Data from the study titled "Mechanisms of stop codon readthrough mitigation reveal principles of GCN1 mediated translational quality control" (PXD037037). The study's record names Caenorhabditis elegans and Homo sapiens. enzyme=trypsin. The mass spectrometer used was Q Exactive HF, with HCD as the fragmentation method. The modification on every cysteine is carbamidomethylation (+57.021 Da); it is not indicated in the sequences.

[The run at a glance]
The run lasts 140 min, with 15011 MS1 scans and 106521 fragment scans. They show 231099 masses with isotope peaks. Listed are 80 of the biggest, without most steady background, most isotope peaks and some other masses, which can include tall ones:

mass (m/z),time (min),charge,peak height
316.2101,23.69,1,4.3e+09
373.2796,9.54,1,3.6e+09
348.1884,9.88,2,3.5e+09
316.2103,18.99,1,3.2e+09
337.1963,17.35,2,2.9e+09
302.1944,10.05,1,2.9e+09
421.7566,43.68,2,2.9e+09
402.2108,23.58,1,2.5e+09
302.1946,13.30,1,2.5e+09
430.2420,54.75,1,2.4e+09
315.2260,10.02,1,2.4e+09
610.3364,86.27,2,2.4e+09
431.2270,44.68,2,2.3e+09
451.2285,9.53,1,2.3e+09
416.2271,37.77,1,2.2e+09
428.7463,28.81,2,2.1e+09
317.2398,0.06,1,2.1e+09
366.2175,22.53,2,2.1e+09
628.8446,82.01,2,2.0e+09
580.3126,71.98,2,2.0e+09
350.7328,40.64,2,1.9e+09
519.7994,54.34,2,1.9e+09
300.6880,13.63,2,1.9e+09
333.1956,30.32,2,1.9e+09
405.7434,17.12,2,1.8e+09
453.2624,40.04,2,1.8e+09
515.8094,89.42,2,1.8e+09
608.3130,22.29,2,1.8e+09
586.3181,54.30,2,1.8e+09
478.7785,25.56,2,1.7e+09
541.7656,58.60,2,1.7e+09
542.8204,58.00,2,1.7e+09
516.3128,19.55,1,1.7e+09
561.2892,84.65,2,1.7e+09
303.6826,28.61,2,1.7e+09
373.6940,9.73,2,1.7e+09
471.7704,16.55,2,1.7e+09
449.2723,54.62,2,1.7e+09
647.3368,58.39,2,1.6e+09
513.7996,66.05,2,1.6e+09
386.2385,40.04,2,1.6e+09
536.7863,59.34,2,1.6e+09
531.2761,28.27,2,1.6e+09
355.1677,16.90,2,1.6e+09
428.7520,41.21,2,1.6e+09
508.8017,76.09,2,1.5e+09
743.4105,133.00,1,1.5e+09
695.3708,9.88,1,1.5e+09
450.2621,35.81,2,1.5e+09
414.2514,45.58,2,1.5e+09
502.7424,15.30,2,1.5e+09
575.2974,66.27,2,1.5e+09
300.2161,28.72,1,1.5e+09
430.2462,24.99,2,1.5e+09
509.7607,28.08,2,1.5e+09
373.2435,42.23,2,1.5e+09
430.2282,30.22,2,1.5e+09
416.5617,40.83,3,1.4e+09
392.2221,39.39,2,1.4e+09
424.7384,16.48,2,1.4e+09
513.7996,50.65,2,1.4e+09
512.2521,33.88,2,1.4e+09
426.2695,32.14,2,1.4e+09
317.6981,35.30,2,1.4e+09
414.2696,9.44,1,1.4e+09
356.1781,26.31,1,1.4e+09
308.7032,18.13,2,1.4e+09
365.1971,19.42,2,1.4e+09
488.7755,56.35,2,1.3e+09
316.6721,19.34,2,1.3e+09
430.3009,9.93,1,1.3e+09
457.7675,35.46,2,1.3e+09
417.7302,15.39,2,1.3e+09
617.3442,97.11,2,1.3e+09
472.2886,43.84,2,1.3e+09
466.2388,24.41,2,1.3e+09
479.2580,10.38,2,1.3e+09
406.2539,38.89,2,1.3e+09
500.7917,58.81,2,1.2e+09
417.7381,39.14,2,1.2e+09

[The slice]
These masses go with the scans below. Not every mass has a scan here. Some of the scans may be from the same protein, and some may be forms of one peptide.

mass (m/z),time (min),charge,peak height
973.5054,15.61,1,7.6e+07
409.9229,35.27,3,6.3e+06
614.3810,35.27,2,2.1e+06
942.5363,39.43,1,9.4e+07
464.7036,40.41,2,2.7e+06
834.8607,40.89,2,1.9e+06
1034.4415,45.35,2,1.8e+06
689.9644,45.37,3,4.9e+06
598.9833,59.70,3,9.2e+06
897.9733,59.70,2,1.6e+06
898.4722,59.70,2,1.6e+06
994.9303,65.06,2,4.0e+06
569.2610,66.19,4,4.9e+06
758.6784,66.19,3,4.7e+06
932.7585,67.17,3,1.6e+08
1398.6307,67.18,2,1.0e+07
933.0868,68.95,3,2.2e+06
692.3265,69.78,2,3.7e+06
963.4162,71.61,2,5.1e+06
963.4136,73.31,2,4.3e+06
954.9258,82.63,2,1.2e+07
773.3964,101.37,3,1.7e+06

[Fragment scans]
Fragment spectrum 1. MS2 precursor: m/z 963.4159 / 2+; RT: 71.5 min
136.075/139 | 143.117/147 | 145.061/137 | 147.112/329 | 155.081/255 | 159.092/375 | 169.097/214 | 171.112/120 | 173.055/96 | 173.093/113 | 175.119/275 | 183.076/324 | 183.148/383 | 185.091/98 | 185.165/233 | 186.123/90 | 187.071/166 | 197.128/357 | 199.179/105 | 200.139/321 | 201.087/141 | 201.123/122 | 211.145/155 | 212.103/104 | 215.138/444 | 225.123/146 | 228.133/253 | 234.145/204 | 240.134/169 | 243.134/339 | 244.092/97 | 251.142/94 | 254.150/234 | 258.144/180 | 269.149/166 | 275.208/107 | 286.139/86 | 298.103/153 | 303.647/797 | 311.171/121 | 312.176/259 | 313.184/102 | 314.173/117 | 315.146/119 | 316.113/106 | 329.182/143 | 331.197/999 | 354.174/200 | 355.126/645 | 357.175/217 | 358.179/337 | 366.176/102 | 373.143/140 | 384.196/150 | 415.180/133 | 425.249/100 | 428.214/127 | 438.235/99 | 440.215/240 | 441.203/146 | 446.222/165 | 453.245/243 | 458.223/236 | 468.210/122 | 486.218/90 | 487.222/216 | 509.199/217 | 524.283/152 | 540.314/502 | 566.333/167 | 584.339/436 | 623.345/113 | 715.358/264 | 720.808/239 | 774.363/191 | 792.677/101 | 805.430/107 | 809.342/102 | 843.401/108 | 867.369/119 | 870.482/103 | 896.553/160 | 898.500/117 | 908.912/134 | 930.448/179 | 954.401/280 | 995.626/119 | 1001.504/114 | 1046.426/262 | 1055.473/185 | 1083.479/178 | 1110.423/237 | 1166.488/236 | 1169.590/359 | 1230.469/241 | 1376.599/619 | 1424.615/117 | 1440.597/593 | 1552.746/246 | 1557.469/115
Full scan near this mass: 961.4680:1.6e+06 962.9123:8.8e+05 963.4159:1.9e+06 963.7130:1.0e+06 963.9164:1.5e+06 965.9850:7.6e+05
Interpretation: EAN[Deamidated]GLPIM[Oxidation]ESNCFDPSK, 0.99
From: NADH dehydrogenase [ubiquinone] 1 beta subcomplex subunit 11, mitochondrial (NDUFB11, Q9NX14, Homo sapiens)
Fragment ions: 147.11 [y1] | 173.09 [a2] | 183.08 [b2-H2O] | 201.09 [b2] | 234.15 [y2] | 244.09 [internal-AN[Deamidated]G] | 286.14 [internal-N[Deamidated]GL] | 298.10 [b3-H2O] | 313.18 [y3-H2O] | 314.17 [y3-NH3] | 316.11 [b3] | 331.20 [y3] | 355.13 [b4-H2O] | 357.18 [internal-AN[Deamidated]GL] | 358.18 [internal-PIM[Oxidation]] | 428.21 [y4-H2O] | 446.22 [y4] | 458.22 [a5] | 468.21 [b5-H2O] | 486.22 [b5] | 487.22 [internal-PIM[Oxidation]E] | 720.81 [y12^2] | 843.40 [b8] | 867.37 [y7] | 954.40 [y8] | 1230.47 [y10] | 1440.60 [y12]

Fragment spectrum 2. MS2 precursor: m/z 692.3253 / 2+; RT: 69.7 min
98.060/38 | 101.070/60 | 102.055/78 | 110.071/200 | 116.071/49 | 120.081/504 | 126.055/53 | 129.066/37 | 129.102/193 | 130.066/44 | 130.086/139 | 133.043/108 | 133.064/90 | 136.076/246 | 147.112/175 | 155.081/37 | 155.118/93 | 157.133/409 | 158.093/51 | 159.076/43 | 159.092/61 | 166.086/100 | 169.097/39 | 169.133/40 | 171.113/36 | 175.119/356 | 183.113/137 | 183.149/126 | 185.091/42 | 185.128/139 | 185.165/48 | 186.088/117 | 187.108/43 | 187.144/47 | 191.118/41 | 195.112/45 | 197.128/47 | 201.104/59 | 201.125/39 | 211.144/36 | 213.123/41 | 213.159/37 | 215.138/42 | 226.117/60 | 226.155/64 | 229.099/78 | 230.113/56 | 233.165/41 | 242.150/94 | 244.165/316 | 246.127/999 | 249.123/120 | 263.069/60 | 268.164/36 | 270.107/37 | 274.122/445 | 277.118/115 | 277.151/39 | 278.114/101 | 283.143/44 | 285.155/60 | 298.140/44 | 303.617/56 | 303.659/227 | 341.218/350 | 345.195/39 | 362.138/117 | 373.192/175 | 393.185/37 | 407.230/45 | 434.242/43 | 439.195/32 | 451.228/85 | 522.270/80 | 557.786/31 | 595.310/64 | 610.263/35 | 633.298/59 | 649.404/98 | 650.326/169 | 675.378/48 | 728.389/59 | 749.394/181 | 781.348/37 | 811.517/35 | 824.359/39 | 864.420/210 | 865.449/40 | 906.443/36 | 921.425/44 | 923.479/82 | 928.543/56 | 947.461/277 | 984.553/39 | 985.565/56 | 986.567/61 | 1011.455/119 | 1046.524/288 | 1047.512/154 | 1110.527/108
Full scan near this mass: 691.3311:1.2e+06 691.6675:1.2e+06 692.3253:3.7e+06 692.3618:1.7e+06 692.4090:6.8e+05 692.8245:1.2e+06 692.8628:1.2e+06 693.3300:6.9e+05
Interpretation: CLVM[Oxidation]DVQAFER, 0.99
From: cAMP-dependent protein kinase type II-alpha regulatory subunit (PRKAR2A, P13861, Homo sapiens)
Fragment ions: 101.07 [Q immonium] | 102.06 [E immonium] | 120.08 [F immonium] | 133.04 [a1] | 158.09 [y1-NH3] | 175.12 [y1] | 246.13 [a2] | 274.12 [b2] | 345.20 [a3] | 362.14 [internal-VM[Oxidation]D] | 373.19 [b3] | 451.23 [y3] | 522.27 [y4] | 633.30 [y5-NH3] | 650.33 [y5] | 749.39 [y6] | 864.42 [y7] | 947.46 [y8-CH4SO] | 1011.46 [y8] | 1046.52 [y9-CH4SO] | 1110.53 [y9]

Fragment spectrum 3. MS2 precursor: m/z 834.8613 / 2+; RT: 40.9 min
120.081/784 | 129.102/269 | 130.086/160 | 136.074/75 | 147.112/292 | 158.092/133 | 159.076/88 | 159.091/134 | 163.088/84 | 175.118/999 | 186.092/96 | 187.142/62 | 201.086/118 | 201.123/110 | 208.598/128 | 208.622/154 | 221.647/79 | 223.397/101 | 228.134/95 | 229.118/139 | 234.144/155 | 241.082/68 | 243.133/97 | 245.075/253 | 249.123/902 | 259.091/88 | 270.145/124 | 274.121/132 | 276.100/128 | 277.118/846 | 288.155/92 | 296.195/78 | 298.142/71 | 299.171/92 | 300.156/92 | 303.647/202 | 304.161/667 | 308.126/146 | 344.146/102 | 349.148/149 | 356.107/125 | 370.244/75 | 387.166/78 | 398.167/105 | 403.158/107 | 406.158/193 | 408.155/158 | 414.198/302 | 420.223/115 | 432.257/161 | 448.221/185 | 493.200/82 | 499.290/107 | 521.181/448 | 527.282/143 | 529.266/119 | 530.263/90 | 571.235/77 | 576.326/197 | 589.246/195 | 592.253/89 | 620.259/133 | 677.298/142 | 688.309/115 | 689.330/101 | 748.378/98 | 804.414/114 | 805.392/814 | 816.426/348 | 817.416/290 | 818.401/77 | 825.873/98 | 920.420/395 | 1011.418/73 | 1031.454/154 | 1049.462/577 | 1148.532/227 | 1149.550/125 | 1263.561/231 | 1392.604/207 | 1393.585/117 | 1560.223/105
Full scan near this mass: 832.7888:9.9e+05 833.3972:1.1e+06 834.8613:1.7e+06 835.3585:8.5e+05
Interpretation: FEEDVEDGGDRWSK, 0.99
From: Sodium bicarbonate cotransporter 3 (SLC4A7, Q9Y6M7, Homo sapiens)
Fragment ions: 120.08 [F immonium] | 129.10 [y1-H2O] | 130.09 [y1-NH3] | 147.11 [y1] | 159.09 [W immonium] | 201.12 [internal-VE-CO] | 229.12 [internal-VE] | 234.14 [y2] | 241.08 [internal-EE-H2O] | 245.08 [internal-ED] | 249.12 [a2] | 259.09 [internal-EE] | 277.12 [b2] | 344.15 [internal-EDV] | 406.16 [b3] | 420.22 [y3] | 521.18 [b4] | 576.33 [y4] | 620.26 [b5] | 748.38 [y6] | 805.39 [y7] | 920.42 [y8] | 1031.45 [y9-H2O] | 1049.46 [y9] | 1148.53 [y10] | 1263.56 [y11] | 1392.60 [y12]

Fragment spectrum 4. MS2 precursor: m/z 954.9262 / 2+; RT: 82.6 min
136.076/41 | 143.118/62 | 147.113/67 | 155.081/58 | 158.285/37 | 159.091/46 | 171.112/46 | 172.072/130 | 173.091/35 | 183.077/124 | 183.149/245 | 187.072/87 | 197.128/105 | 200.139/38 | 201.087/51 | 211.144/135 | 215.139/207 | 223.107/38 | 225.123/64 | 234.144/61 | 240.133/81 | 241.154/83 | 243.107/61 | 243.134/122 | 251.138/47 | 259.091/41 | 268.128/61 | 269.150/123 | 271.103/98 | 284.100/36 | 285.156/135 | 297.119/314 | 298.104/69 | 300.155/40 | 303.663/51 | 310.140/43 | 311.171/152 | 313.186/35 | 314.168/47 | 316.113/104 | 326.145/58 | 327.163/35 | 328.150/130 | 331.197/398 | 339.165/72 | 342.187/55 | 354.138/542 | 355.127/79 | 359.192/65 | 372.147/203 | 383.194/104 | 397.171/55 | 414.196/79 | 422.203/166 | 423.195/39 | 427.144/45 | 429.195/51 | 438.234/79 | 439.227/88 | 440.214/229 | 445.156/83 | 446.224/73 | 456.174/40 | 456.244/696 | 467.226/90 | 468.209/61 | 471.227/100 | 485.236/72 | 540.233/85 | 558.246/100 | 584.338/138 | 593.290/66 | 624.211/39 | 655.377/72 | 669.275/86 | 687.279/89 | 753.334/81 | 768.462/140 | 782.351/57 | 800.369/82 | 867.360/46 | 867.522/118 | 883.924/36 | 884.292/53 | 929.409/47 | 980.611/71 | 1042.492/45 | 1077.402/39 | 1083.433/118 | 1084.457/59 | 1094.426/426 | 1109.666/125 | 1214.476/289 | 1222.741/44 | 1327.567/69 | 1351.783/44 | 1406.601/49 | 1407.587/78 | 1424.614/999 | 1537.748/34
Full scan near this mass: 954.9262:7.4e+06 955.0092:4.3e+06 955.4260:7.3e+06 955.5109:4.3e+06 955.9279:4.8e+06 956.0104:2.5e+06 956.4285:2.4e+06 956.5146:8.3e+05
Compared with scan 1, the neutral mass is about 16.98 Da lighter. Recurring here: scan 1's b2, y1, y2, y3, y4 and y7.
Interpretation: EANGLPIMESNCFDPSK, 0.99
From: NADH dehydrogenase [ubiquinone] 1 beta subcomplex subunit 11, mitochondrial (NDUFB11, Q9NX14, Homo sapiens)
Fragment ions: 147.11 [y1] | 173.09 [a2] | 183.08 [b2-H2O] | 201.09 [b2] | 234.14 [y2] | 243.11 [internal-ANG] | 285.16 [internal-NGL] | 297.12 [b3-H2O] | 298.10 [b3-NH3] | 313.19 [y3-H2O] | 314.17 [y3-NH3] | 331.20 [y3] | 354.14 [b4-H2O] | 355.13 [b4-NH3] | 372.15 [b4] | 429.20 [y4-NH3] | 446.22 [y4] | 467.23 [b5-H2O] | 468.21 [b5-NH3] | 471.23 [internal-PIME] | 485.24 [b5] | 593.29 [y5] | 753.33 [y6] | 867.36 [y7] | 1042.49 [b10] | 1083.43 [y9] | 1214.48 [y10] | 1327.57 [y11] | 1406.60 [y12-H2O] | 1407.59 [y12-NH3] | 1424.61 [y12]
Likely also present: EIEGEEIEIVLAKPPDK (2+), giving 243.13 [b2] | 359.19 [y3] | 456.24 [y4] | 584.34 [y5] | 655.38 [y6] | 687.28 [b6] | 768.46 [y7] | 800.37 [b7] | 867.52 [y8] | 929.41 [b8] | 980.61 [y9] | 1222.74 [y11] | 1351.78 [y12]

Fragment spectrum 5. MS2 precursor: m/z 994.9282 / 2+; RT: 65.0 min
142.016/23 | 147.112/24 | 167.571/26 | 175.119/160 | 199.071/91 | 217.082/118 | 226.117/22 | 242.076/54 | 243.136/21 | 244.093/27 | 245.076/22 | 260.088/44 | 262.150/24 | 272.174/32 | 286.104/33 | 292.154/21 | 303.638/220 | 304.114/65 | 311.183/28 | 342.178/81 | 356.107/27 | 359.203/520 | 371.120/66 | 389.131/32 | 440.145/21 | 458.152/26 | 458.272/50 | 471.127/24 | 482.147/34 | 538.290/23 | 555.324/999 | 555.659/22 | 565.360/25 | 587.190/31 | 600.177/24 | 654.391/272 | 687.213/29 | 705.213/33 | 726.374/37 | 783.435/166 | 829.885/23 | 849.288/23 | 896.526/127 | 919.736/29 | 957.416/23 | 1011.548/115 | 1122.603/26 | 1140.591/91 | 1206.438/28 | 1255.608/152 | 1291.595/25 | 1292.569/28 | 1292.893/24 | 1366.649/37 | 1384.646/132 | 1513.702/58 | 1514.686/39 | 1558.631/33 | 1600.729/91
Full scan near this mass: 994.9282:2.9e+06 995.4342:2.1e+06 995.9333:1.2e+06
Interpretation: GDSESEEDEDLEVPVPSR, 0.99
From: cAMP-dependent protein kinase type II-alpha regulatory subunit (PRKAR2A, P13861, Homo sapiens)
Fragment ions: 175.12 [y1] | 199.07 [internal-SE-H2O] | 217.08 [internal-SE] | 242.08 [b3-H2O] | 243.14 [internal-LE] | 245.08 [internal-ED] | 260.09 [b3] | 262.15 [y2] | 286.10 [internal-SES-H2O] | 304.11 [internal-SES] | 342.18 [y3-NH3] | 359.20 [y3] | 371.12 [b4-H2O] | 389.13 [b4] | 458.15 [b5-H2O] | 458.27 [y4] | 538.29 [y5-NH3] | 555.32 [y5] | 587.19 [b6-H2O] | 654.39 [y6] | 783.44 [y7] | 896.53 [y8] | 957.42 [y17-H2O^2] | 1011.55 [y9] | 1140.59 [y10] | 1206.44 [b11] | 1255.61 [y11] | 1366.65 [y12-H2O] | 1384.65 [y12] | 1513.70 [y13] | 1600.73 [y14]

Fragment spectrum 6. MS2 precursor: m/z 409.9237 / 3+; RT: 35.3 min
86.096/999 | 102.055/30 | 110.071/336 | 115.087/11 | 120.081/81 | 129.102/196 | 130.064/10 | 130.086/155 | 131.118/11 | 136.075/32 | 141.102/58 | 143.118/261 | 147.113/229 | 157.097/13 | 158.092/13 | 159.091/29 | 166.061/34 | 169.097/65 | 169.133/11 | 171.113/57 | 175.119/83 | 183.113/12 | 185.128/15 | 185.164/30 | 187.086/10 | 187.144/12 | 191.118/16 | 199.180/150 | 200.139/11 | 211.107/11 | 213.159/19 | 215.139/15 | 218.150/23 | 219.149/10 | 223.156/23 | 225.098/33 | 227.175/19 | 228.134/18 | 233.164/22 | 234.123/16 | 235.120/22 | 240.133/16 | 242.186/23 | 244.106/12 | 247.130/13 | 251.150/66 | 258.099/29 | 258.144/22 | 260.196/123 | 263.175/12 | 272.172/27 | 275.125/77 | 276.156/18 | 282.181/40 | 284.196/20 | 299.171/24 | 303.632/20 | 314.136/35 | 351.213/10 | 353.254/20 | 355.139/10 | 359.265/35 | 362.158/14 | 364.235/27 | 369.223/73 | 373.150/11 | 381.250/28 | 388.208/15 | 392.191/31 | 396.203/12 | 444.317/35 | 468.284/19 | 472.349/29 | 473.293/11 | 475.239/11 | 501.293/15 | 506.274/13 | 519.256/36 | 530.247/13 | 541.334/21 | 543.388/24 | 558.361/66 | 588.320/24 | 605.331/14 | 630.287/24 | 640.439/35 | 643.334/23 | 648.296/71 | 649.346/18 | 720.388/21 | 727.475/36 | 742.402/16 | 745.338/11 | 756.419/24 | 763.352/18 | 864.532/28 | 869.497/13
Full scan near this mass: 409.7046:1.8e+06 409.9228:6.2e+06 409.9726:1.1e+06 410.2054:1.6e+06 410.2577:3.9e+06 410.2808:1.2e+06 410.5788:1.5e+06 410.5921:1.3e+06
Interpretation: TALEN[Deamidated]LIVLLK, 0.95
From: E3 ubiquitin-protein ligase HECTD1 (HECTD1, Q9ULT8, Homo sapiens)
Fragment ions: 86.10 [L/I immonium] | 102.06 [E immonium] | 129.10 [y1-H2O] | 130.09 [y1-NH3] | 147.11 [y1] | 187.14 [y3^2] | 242.19 [y2-H2O] | 260.20 [y2] | 472.35 [y4] | 530.25 [b5] | 643.33 [b6] | 756.42 [b7]

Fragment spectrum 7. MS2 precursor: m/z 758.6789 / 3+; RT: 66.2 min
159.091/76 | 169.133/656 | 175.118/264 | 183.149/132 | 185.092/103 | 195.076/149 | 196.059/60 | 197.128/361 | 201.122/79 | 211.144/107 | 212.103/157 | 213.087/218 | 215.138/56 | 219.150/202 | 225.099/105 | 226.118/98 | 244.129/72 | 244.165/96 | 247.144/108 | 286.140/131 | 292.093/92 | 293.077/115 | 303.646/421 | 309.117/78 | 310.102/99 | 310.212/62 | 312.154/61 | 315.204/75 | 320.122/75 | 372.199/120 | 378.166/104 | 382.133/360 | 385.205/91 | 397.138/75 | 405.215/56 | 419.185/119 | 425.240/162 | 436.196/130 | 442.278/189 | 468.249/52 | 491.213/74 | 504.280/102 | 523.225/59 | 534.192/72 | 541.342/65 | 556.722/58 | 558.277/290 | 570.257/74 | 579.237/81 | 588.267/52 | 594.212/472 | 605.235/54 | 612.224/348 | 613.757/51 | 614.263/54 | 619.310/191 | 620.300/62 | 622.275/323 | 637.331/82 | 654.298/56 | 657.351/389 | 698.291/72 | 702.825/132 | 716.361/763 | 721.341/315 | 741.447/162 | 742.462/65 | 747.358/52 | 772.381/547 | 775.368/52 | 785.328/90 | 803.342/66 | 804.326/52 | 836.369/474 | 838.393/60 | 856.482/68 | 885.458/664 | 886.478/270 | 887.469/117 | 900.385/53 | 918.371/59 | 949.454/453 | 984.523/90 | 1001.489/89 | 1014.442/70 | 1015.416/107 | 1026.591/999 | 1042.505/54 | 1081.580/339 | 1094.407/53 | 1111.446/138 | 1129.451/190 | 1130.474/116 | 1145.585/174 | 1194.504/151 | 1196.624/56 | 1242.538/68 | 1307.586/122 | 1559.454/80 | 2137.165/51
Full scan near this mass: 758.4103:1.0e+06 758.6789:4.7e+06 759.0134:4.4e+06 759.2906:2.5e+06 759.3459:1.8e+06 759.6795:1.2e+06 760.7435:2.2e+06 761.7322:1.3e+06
Interpretation: NPDSHGYDKDPVLDVWNM[Oxidation]R, 0.99
From: NADH dehydrogenase [ubiquinone] 1 beta subcomplex subunit 11, mitochondrial (NDUFB11, Q9NX14, Homo sapiens)
Fragment ions: 159.09 [W immonium] | 175.12 [y1] | 195.08 [b2-NH3] | 212.10 [b2] | 309.12 [b3-H2O] | 310.10 [b3-NH3] | 310.21 [internal-PVL] | 312.15 [internal-DPV] | 372.20 [y3-CH4SO] | 397.14 [b4-NH3] | 425.24 [internal-DPVL] | 436.20 [y3] | 534.19 [b5-NH3] | 556.72 [b10-NH3^2] | 558.28 [y4-CH4SO] | 613.76 [b11^2] | 614.26 [b11^2 isotope] | 622.28 [y4] | 721.34 [y5] | 836.37 [y6] | 885.46 [y7-CH4SO] | 949.45 [y7] | 984.52 [y8-CH4SO] | 1081.58 [y9-CH4SO] | 1111.45 [b10-H2O] | 1129.45 [b10] | 1145.59 [y9]

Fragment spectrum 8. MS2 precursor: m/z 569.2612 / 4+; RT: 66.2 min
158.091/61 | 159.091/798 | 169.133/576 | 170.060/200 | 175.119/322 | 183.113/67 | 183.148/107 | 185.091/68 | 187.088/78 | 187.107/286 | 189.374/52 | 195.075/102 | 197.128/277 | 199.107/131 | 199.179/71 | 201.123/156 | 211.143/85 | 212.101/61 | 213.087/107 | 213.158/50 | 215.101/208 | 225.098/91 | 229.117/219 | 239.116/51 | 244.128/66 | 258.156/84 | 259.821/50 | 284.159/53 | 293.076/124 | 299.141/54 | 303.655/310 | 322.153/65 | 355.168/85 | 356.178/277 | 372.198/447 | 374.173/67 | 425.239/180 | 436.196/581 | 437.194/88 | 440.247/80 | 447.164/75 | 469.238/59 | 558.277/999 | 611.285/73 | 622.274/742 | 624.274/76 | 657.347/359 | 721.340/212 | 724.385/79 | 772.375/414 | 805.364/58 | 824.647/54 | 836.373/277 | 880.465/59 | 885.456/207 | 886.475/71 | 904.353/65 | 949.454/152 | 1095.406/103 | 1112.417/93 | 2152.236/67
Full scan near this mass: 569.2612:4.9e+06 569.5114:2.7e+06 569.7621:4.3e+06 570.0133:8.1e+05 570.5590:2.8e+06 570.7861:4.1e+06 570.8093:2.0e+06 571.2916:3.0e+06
Same neutral mass as scan 7, at another charge and at about the same time. Shared peaks include scan 7's b2, y1, y3, y4, y5, y6 and y7.
Interpretation: NPDSHGYDKDPVLDVWNM[Oxidation]R, 0.90
From: NADH dehydrogenase [ubiquinone] 1 beta subcomplex subunit 11, mitochondrial (NDUFB11, Q9NX14, Homo sapiens)
Fragment ions: 158.09 [y1-NH3] | 159.09 [W immonium] | 175.12 [y1] | 195.08 [b2-NH3] | 212.10 [b2] | 258.16 [y2-CH4SO] | 322.15 [y2] | 372.20 [y3-CH4SO] | 425.24 [internal-DPVL] | 436.20 [y3] | 440.25 [internal-KDPV] | 558.28 [y4-CH4SO] | 622.27 [y4] | 657.35 [y5-CH4SO] | 721.34 [y5] | 772.38 [y6-CH4SO] | 836.37 [y6] | 885.46 [y7-CH4SO] | 949.45 [y7] | 1112.42 [b10-NH3]

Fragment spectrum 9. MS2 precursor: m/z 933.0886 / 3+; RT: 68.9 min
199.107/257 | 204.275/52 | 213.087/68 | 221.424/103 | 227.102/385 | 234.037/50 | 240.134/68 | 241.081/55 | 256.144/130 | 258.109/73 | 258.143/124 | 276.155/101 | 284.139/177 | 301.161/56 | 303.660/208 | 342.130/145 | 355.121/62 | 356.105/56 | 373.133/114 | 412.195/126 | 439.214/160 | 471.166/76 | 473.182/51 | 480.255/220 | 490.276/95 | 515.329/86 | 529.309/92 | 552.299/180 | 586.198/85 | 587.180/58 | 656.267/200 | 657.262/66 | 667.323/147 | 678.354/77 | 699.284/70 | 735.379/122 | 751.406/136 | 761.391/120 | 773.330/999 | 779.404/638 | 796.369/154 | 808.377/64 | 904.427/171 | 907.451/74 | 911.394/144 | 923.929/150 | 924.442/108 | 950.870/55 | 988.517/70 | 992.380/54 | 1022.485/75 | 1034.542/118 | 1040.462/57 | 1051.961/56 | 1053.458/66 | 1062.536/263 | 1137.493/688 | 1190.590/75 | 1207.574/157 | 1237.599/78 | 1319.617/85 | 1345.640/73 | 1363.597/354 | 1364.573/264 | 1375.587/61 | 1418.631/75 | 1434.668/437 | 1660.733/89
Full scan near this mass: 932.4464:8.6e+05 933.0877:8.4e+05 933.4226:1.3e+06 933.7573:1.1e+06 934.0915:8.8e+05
Interpretation: RPPEPTTPWQEDPEPEDEN[Deamidated]LYEK, 0.99
From: NADH dehydrogenase [ubiquinone] 1 beta subcomplex subunit 11, mitochondrial (NDUFB11, Q9NX14, Homo sapiens)
Fragment ions: 199.11 [internal-PT] | 213.09 [internal-DP] | 227.10 [internal-PE] | 256.14 [internal-PW-CO] | 258.11 [internal-QE] | 258.14 [y2-H2O] | 276.16 [y2] | 284.14 [internal-PW] | 342.13 [internal-EDP] | 355.12 [internal-QED-H2O] | 373.13 [internal-QED] | 412.20 [internal-PWQ] | 439.21 [y3] | 473.18 [internal-DEN[Deamidated]L] | 480.26 [b4] | 552.30 [y4] | 586.20 [internal-PEDEN[Deamidated]] | 656.27 [internal-PWQED] | 667.32 [y5] | 678.35 [b6] | 699.28 [internal-PEDEN[Deamidated]L] | 751.41 [a7] | 761.39 [b7-H2O] | 779.40 [b7] | 796.37 [y6] | 911.39 [y7] | 1034.54 [a9] | 1062.54 [b9] | 1137.49 [y9] | 1190.59 [b10] | 1319.62 [b11] | 1363.60 [y11] | 1434.67 [b12] | 1660.73 [b14]

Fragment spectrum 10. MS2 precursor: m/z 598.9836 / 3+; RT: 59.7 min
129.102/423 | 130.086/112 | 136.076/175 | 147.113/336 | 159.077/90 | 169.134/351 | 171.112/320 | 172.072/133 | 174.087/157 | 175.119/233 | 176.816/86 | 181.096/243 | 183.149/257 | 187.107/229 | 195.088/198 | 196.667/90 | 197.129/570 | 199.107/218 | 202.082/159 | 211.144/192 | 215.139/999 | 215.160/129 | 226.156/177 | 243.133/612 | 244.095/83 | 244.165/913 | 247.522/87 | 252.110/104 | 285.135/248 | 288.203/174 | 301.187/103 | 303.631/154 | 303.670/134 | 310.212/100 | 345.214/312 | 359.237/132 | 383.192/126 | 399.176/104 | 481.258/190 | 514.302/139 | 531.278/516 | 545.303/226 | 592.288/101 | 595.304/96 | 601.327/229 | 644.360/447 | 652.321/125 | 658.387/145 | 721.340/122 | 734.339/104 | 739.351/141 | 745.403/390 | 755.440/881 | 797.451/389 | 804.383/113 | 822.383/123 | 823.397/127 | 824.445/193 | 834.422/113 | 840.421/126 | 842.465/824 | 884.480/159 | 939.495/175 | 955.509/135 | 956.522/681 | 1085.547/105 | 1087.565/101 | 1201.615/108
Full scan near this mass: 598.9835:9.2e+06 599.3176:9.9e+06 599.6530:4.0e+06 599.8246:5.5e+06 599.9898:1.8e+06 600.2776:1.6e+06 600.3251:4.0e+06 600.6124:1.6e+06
Interpretation: IPVFHNGSTPTLGETPK, 0.99
From: Sodium bicarbonate cotransporter 3 (SLC4A7, Q9Y6M7, Homo sapiens)
Fragment ions: 129.10 [y1-H2O] | 130.09 [y1-NH3] | 147.11 [y1] | 183.15 [a2] | 211.14 [b2] | 226.16 [y2-H2O] | 244.17 [y2] | 310.21 [b3] | 345.21 [y3] | 399.18 [internal-FHN] | 481.26 [internal-PVFH] | 531.28 [y5] | 644.36 [y6] | 652.32 [internal-PVFHNG] | 745.40 [y7] | 824.45 [y8-H2O] | 834.42 [b8-H2O] | 842.47 [y8] | 1087.57 [y11] | 1201.62 [y12]
Likely also present: LENSPLGEALR (2+), giving 175.12 [y1] | 243.13 [b2] | 288.20 [y2] | 545.30 [y5] | 658.39 [y6] | 755.44 [y7] | 956.52 [y9]

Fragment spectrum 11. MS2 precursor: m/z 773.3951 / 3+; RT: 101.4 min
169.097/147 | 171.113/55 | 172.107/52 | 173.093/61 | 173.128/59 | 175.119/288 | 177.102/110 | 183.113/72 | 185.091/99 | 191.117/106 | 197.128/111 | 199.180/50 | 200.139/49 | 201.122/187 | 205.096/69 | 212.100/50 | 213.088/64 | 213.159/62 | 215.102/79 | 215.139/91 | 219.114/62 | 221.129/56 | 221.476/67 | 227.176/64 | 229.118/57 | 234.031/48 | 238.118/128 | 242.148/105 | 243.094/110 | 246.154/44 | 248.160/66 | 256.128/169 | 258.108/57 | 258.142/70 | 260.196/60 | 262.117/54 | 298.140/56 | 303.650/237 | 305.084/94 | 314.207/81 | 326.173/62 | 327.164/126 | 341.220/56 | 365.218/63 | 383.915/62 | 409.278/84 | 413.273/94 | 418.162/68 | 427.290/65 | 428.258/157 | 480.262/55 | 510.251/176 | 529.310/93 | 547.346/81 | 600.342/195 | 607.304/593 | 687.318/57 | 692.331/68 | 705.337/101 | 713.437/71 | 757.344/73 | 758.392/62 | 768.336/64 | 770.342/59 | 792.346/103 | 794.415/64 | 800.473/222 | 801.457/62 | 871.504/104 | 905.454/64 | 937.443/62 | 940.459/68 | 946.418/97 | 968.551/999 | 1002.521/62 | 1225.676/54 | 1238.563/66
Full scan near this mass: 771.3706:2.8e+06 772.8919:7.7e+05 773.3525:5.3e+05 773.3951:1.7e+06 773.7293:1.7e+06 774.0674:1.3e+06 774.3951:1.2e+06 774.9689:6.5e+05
Interpretation: SPAASSFGSPGFSGLPASLATGPVR, 0.99
From: Nucleoporin NUP42 (NUP42, O15504, Homo sapiens)
Fragment ions: 175.12 [y1] | 185.09 [b2] | 238.12 [b3-H2O] | 256.13 [b3] | 258.14 [internal-SGL] | 327.16 [b4] | 428.26 [y4] | 529.31 [y5] | 600.34 [y6] | 687.32 [b8-H2O] | 713.44 [y7] | 792.35 [b9] | 800.47 [y8] | 871.50 [y9] | 946.42 [b11] | 968.55 [y10] | 1225.68 [y13]

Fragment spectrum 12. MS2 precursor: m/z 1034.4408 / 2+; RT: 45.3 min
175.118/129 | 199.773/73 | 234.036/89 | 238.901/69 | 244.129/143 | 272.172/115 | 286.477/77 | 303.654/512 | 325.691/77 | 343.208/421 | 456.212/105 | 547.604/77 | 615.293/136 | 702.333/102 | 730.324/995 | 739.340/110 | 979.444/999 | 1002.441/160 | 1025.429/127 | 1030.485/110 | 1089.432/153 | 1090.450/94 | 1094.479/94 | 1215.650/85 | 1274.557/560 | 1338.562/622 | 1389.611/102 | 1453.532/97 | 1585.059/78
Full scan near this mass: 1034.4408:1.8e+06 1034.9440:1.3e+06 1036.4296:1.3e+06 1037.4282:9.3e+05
Interpretation: KDEELDPM[Oxidation]DPSSYSDAPR, 0.90
From: Polyglutamine-binding protein 1 (PQBP1, O60828, Homo sapiens)
Fragment ions: 175.12 [y1] | 244.13 [b2] | 272.17 [y2] | 343.21 [y3] | 615.29 [b5] | 702.33 [a6] | 730.32 [b6] | 979.44 [y9] | 1002.44 [parent-CH4SO^2] | 1025.43 [parent-H2O^2] | 1089.43 [b9] | 1094.48 [y10] | 1274.56 [y12-CH4SO] | 1338.56 [y12]

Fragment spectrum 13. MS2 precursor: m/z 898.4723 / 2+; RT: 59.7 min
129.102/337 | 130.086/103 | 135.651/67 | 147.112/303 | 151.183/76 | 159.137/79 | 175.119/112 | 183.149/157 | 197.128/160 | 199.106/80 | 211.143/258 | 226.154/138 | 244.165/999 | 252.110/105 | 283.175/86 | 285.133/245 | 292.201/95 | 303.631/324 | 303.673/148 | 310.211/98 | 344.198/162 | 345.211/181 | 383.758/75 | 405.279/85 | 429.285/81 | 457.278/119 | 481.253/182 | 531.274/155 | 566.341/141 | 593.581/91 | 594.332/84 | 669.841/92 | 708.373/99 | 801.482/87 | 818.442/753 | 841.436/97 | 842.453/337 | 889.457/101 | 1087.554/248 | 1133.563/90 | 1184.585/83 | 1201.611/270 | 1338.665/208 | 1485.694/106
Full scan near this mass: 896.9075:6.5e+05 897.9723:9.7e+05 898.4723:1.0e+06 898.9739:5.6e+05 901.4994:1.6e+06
Interpretation: IPVFHNGSTPTLGETPK isolated at M+1, 0.99
From: Sodium bicarbonate cotransporter 3 (SLC4A7, Q9Y6M7, Homo sapiens)
Fragment ions: 129.10 [y1-H2O] | 130.09 [y1-NH3] | 147.11 [y1] | 183.15 [a2] | 197.13 [internal-PV] | 199.11 [internal-TP] | 211.14 [b2] | 226.15 [y2-H2O] | 244.17 [y2] | 252.11 [internal-HN] | 285.13 [internal-FH] | 292.20 [b3-H2O] | 310.21 [b3] | 345.21 [y3] | 429.29 [a4] | 457.28 [b4] | 481.25 [internal-PVFH] | 531.27 [y5] | 566.34 [a5] | 594.33 [b5] | 669.84 [y13^2] | 708.37 [b6] | 841.44 [y16^2] | 842.45 [y8] | 889.46 [parent-NH3^2] | 1087.55 [y11] | 1133.56 [b11-H2O] | 1184.59 [y12-NH3] | 1201.61 [y12] | 1338.67 [y13]

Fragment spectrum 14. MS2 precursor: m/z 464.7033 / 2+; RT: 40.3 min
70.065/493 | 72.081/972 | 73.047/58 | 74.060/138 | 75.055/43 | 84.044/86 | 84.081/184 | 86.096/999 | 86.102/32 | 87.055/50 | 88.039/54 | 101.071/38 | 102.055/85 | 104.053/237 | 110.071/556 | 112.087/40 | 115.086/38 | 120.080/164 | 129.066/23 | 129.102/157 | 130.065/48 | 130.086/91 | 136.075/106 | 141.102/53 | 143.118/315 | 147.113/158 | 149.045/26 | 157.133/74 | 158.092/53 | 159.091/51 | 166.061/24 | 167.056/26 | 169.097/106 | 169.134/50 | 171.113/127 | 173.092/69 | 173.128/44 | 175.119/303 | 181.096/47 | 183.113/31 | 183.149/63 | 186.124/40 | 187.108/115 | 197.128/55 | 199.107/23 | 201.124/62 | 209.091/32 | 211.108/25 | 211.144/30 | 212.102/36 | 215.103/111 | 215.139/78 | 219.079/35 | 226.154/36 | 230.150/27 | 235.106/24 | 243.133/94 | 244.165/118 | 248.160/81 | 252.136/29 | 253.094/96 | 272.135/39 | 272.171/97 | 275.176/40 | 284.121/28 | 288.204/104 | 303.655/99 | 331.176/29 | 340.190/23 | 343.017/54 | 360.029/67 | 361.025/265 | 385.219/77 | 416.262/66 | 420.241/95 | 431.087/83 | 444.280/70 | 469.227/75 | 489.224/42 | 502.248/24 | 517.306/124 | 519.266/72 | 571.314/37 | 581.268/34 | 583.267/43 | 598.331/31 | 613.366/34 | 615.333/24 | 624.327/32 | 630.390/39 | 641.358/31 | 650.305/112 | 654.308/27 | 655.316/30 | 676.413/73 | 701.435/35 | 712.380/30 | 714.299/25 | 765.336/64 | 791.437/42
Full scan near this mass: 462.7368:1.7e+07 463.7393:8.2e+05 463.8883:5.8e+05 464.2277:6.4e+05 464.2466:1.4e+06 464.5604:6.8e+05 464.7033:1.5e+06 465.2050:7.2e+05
Interpretation: VDMNFM[Oxidation]R, 0.95
From: Sodium bicarbonate cotransporter 3 (SLC4A7, Q9Y6M7, Homo sapiens)
Fragment ions: 72.08 [V immonium] | 87.06 [N immonium] | 88.04 [D immonium] | 104.05 [M immonium] | 112.09 [R-NH3 immonium] | 120.08 [F immonium] | 158.09 [y1-NH3] | 175.12 [y1] | 187.11 [a2] | 215.10 [b2] | 469.23 [y3] | 519.27 [y4-CH4SO] | 583.27 [y4] | 650.31 [y5-CH4SO] | 714.30 [y5] | 765.34 [y6-CH4SO]

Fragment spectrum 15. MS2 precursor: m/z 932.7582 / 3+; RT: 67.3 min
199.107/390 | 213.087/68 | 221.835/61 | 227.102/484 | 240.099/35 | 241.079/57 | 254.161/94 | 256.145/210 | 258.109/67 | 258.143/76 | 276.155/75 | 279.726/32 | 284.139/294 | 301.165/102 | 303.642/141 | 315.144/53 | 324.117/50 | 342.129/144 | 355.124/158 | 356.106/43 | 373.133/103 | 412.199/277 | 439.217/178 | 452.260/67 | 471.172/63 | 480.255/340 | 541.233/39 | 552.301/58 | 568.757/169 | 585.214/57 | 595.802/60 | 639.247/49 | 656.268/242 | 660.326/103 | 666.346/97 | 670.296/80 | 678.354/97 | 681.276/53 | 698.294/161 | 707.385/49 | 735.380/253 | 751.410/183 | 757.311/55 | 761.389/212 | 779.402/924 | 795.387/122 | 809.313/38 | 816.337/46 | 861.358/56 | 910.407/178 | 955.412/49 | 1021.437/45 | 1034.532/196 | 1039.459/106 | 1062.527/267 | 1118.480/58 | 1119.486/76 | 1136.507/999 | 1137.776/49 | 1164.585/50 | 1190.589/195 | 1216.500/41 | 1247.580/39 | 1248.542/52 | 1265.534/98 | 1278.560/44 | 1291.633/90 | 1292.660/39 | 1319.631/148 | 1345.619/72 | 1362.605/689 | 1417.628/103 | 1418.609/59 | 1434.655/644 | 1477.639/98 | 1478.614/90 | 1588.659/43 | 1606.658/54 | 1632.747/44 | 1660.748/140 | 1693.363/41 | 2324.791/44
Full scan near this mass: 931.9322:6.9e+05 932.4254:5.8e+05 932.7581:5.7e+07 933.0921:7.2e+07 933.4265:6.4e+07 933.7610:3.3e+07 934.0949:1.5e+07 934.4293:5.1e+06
Against scan 9, this peptide measures about 0.99 Da lighter. The peaks in common include that scan's b9, b10, b11, b12, b14, y2, y3 and y4. Moved by the same mass: that scan's y5 to 666.35, y6 to 795.39, y7 to 910.41, y9 to 1136.51, y11 to 1362.61.
Interpretation: RPPEPTTPWQEDPEPEDENLYEK, 0.99
From: NADH dehydrogenase [ubiquinone] 1 beta subcomplex subunit 11, mitochondrial (NDUFB11, Q9NX14, Homo sapiens)
Fragment ions: 199.11 [internal-PT] | 213.09 [internal-DP] | 227.10 [internal-PE] | 240.10 [internal-QE-H2O] | 254.16 [b2] | 256.15 [internal-PW-CO] | 258.11 [internal-QE] | 258.14 [y2-H2O] | 276.16 [y2] | 284.14 [internal-PW] | 315.14 [internal-WQ] | 324.12 [internal-EDP-H2O] | 342.13 [internal-EDP] | 355.12 [internal-QED-H2O] | 373.13 [internal-QED] | 412.20 [internal-PWQ] | 439.22 [y3] | 452.26 [a4] | 471.17 [internal-EDPE] | 480.26 [b4] | 552.30 [y4] | 568.76 [y9^2] | 585.21 [internal-PEDEN] | 595.80 [b10^2] | 656.27 [internal-PWQED] | 660.33 [b11^2] | 666.35 [y5] | 678.35 [b6] | 698.29 [internal-PEDENL] | 751.41 [a7] | 761.39 [b7-H2O] | 779.40 [b7] | 795.39 [y6] | 910.41 [y7] | 1021.44 [y8-H2O] | 1034.53 [a9] | 1039.46 [y8] | 1062.53 [b9] | 1118.48 [y9-H2O] | 1119.49 [y9-NH3] | 1136.51 [y9] | 1190.59 [b10] | 1265.53 [y10] | 1291.63 [a11] | 1319.63 [b11] | 1362.61 [y11] | 1417.63 [b12-NH3] | 1434.66 [b12] | 1477.64 [y12] | 1588.66 [y13-H2O] | 1606.66 [y13] | 1660.75 [b14]

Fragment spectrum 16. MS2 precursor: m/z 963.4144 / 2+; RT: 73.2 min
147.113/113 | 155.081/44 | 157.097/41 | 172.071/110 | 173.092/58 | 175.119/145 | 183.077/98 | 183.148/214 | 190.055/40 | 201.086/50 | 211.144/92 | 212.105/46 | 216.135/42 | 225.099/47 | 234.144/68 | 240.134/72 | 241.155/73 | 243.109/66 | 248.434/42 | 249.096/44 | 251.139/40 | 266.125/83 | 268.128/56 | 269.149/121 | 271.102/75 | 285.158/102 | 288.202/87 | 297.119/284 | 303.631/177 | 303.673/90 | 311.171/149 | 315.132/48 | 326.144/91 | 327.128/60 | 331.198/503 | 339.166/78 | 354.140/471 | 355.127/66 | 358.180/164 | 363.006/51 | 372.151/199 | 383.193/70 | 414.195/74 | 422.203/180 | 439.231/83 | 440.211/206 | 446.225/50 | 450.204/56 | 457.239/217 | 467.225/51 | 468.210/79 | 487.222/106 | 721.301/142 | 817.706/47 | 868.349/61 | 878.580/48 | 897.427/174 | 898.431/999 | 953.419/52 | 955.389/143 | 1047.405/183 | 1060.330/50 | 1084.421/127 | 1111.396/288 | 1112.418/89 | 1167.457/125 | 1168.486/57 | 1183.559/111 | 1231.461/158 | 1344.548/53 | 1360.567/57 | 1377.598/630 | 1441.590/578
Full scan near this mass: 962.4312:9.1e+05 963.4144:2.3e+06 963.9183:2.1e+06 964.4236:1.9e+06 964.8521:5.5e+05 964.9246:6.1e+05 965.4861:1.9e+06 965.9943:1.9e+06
The same precursor as scan 1, but 2 min later. A modification may sit on another residue here, which would move the fragments between the two sites. The peaks in common include that scan's b2, y1, y2, y3 and y4.
Interpretation: EANGLPIM[Oxidation]ESN[Deamidated]CFDPSK, 0.95
From: NADH dehydrogenase [ubiquinone] 1 beta subcomplex subunit 11, mitochondrial (NDUFB11, Q9NX14, Homo sapiens)
Fragment ions: 147.11 [y1] | 173.09 [a2] | 183.08 [b2-H2O] | 201.09 [b2] | 216.14 [y2-H2O] | 234.14 [y2] | 243.11 [internal-ANG] | 285.16 [internal-NGL] | 297.12 [b3-H2O] | 315.13 [b3] | 331.20 [y3] | 354.14 [b4-H2O] | 355.13 [b4-NH3] | 358.18 [internal-PIM[Oxidation]] | 372.15 [b4] | 446.23 [y4] | 467.23 [b5-H2O] | 468.21 [b5-NH3] | 487.22 [internal-PIM[Oxidation]E] | 721.30 [y12^2] | 868.35 [y7] | 955.39 [y8] | 1084.42 [y9] | 1167.46 [y10-CH4SO] | 1231.46 [y10] | 1344.55 [y11] | 1377.60 [y12-CH4SO] | 1441.59 [y12]

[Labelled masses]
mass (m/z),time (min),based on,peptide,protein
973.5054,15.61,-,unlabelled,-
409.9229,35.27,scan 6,TALEN[Deamidated]LIVLLK,HECTD1
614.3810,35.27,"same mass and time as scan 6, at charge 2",TALEN[Deamidated]LIVLLK,HECTD1
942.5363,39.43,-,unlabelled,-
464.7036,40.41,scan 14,VDMNFM[Oxidation]R,SLC4A7
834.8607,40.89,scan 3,FEEDVEDGGDRWSK,SLC4A7
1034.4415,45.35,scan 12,KDEELDPM[Oxidation]DPSSYSDAPR,PQBP1
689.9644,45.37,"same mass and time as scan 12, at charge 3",KDEELDPM[Oxidation]DPSSYSDAPR,PQBP1
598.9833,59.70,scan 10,IPVFHNGSTPTLGETPK,SLC4A7
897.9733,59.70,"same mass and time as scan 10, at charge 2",IPVFHNGSTPTLGETPK,SLC4A7
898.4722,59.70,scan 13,IPVFHNGSTPTLGETPK isolated at M+1,SLC4A7
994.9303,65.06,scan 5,GDSESEEDEDLEVPVPSR,PRKAR2A
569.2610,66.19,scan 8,NPDSHGYDKDPVLDVWNM[Oxidation]R,NDUFB11
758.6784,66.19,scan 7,NPDSHGYDKDPVLDVWNM[Oxidation]R,NDUFB11
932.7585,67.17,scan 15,RPPEPTTPWQEDPEPEDENLYEK,NDUFB11
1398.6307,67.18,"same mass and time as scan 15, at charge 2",RPPEPTTPWQEDPEPEDENLYEK,NDUFB11
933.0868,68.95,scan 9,RPPEPTTPWQEDPEPEDEN[Deamidated]LYEK,NDUFB11
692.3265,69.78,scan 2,CLVM[Oxidation]DVQAFER,PRKAR2A
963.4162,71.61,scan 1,EAN[Deamidated]GLPIM[Oxidation]ESNCFDPSK,NDUFB11
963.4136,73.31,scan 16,EANGLPIM[Oxidation]ESN[Deamidated]CFDPSK,NDUFB11
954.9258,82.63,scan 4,EANGLPIMESNCFDPSK,NDUFB11
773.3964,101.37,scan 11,SPAASSFGSPGFSGLPASLATGPVR,NUP42

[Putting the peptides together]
- Scans 1, 4, 7, 8, 9, 15 and 16: 3 peptides of NADH dehydrogenase [ubiquinone] 1 beta subcomplex subunit 11, mitochondrial (NDUFB11, Q9NX14, Homo sapiens). These scans cover residues 47-88 and 130-146 of its 153 residues.
- Scans 2 and 5: 2 peptides of cAMP-dependent protein kinase type II-alpha regulatory subunit (PRKAR2A, P13861, Homo sapiens). These scans cover residues 76-93 and 359-369 of its 404 residues.
- Scans 3, 10, 13 and 14: 3 peptides of Sodium bicarbonate cotransporter 3 (SLC4A7, Q9Y6M7, Homo sapiens). These scans cover residues 138-151, 414-420 and 549-565 of its 1214 residues.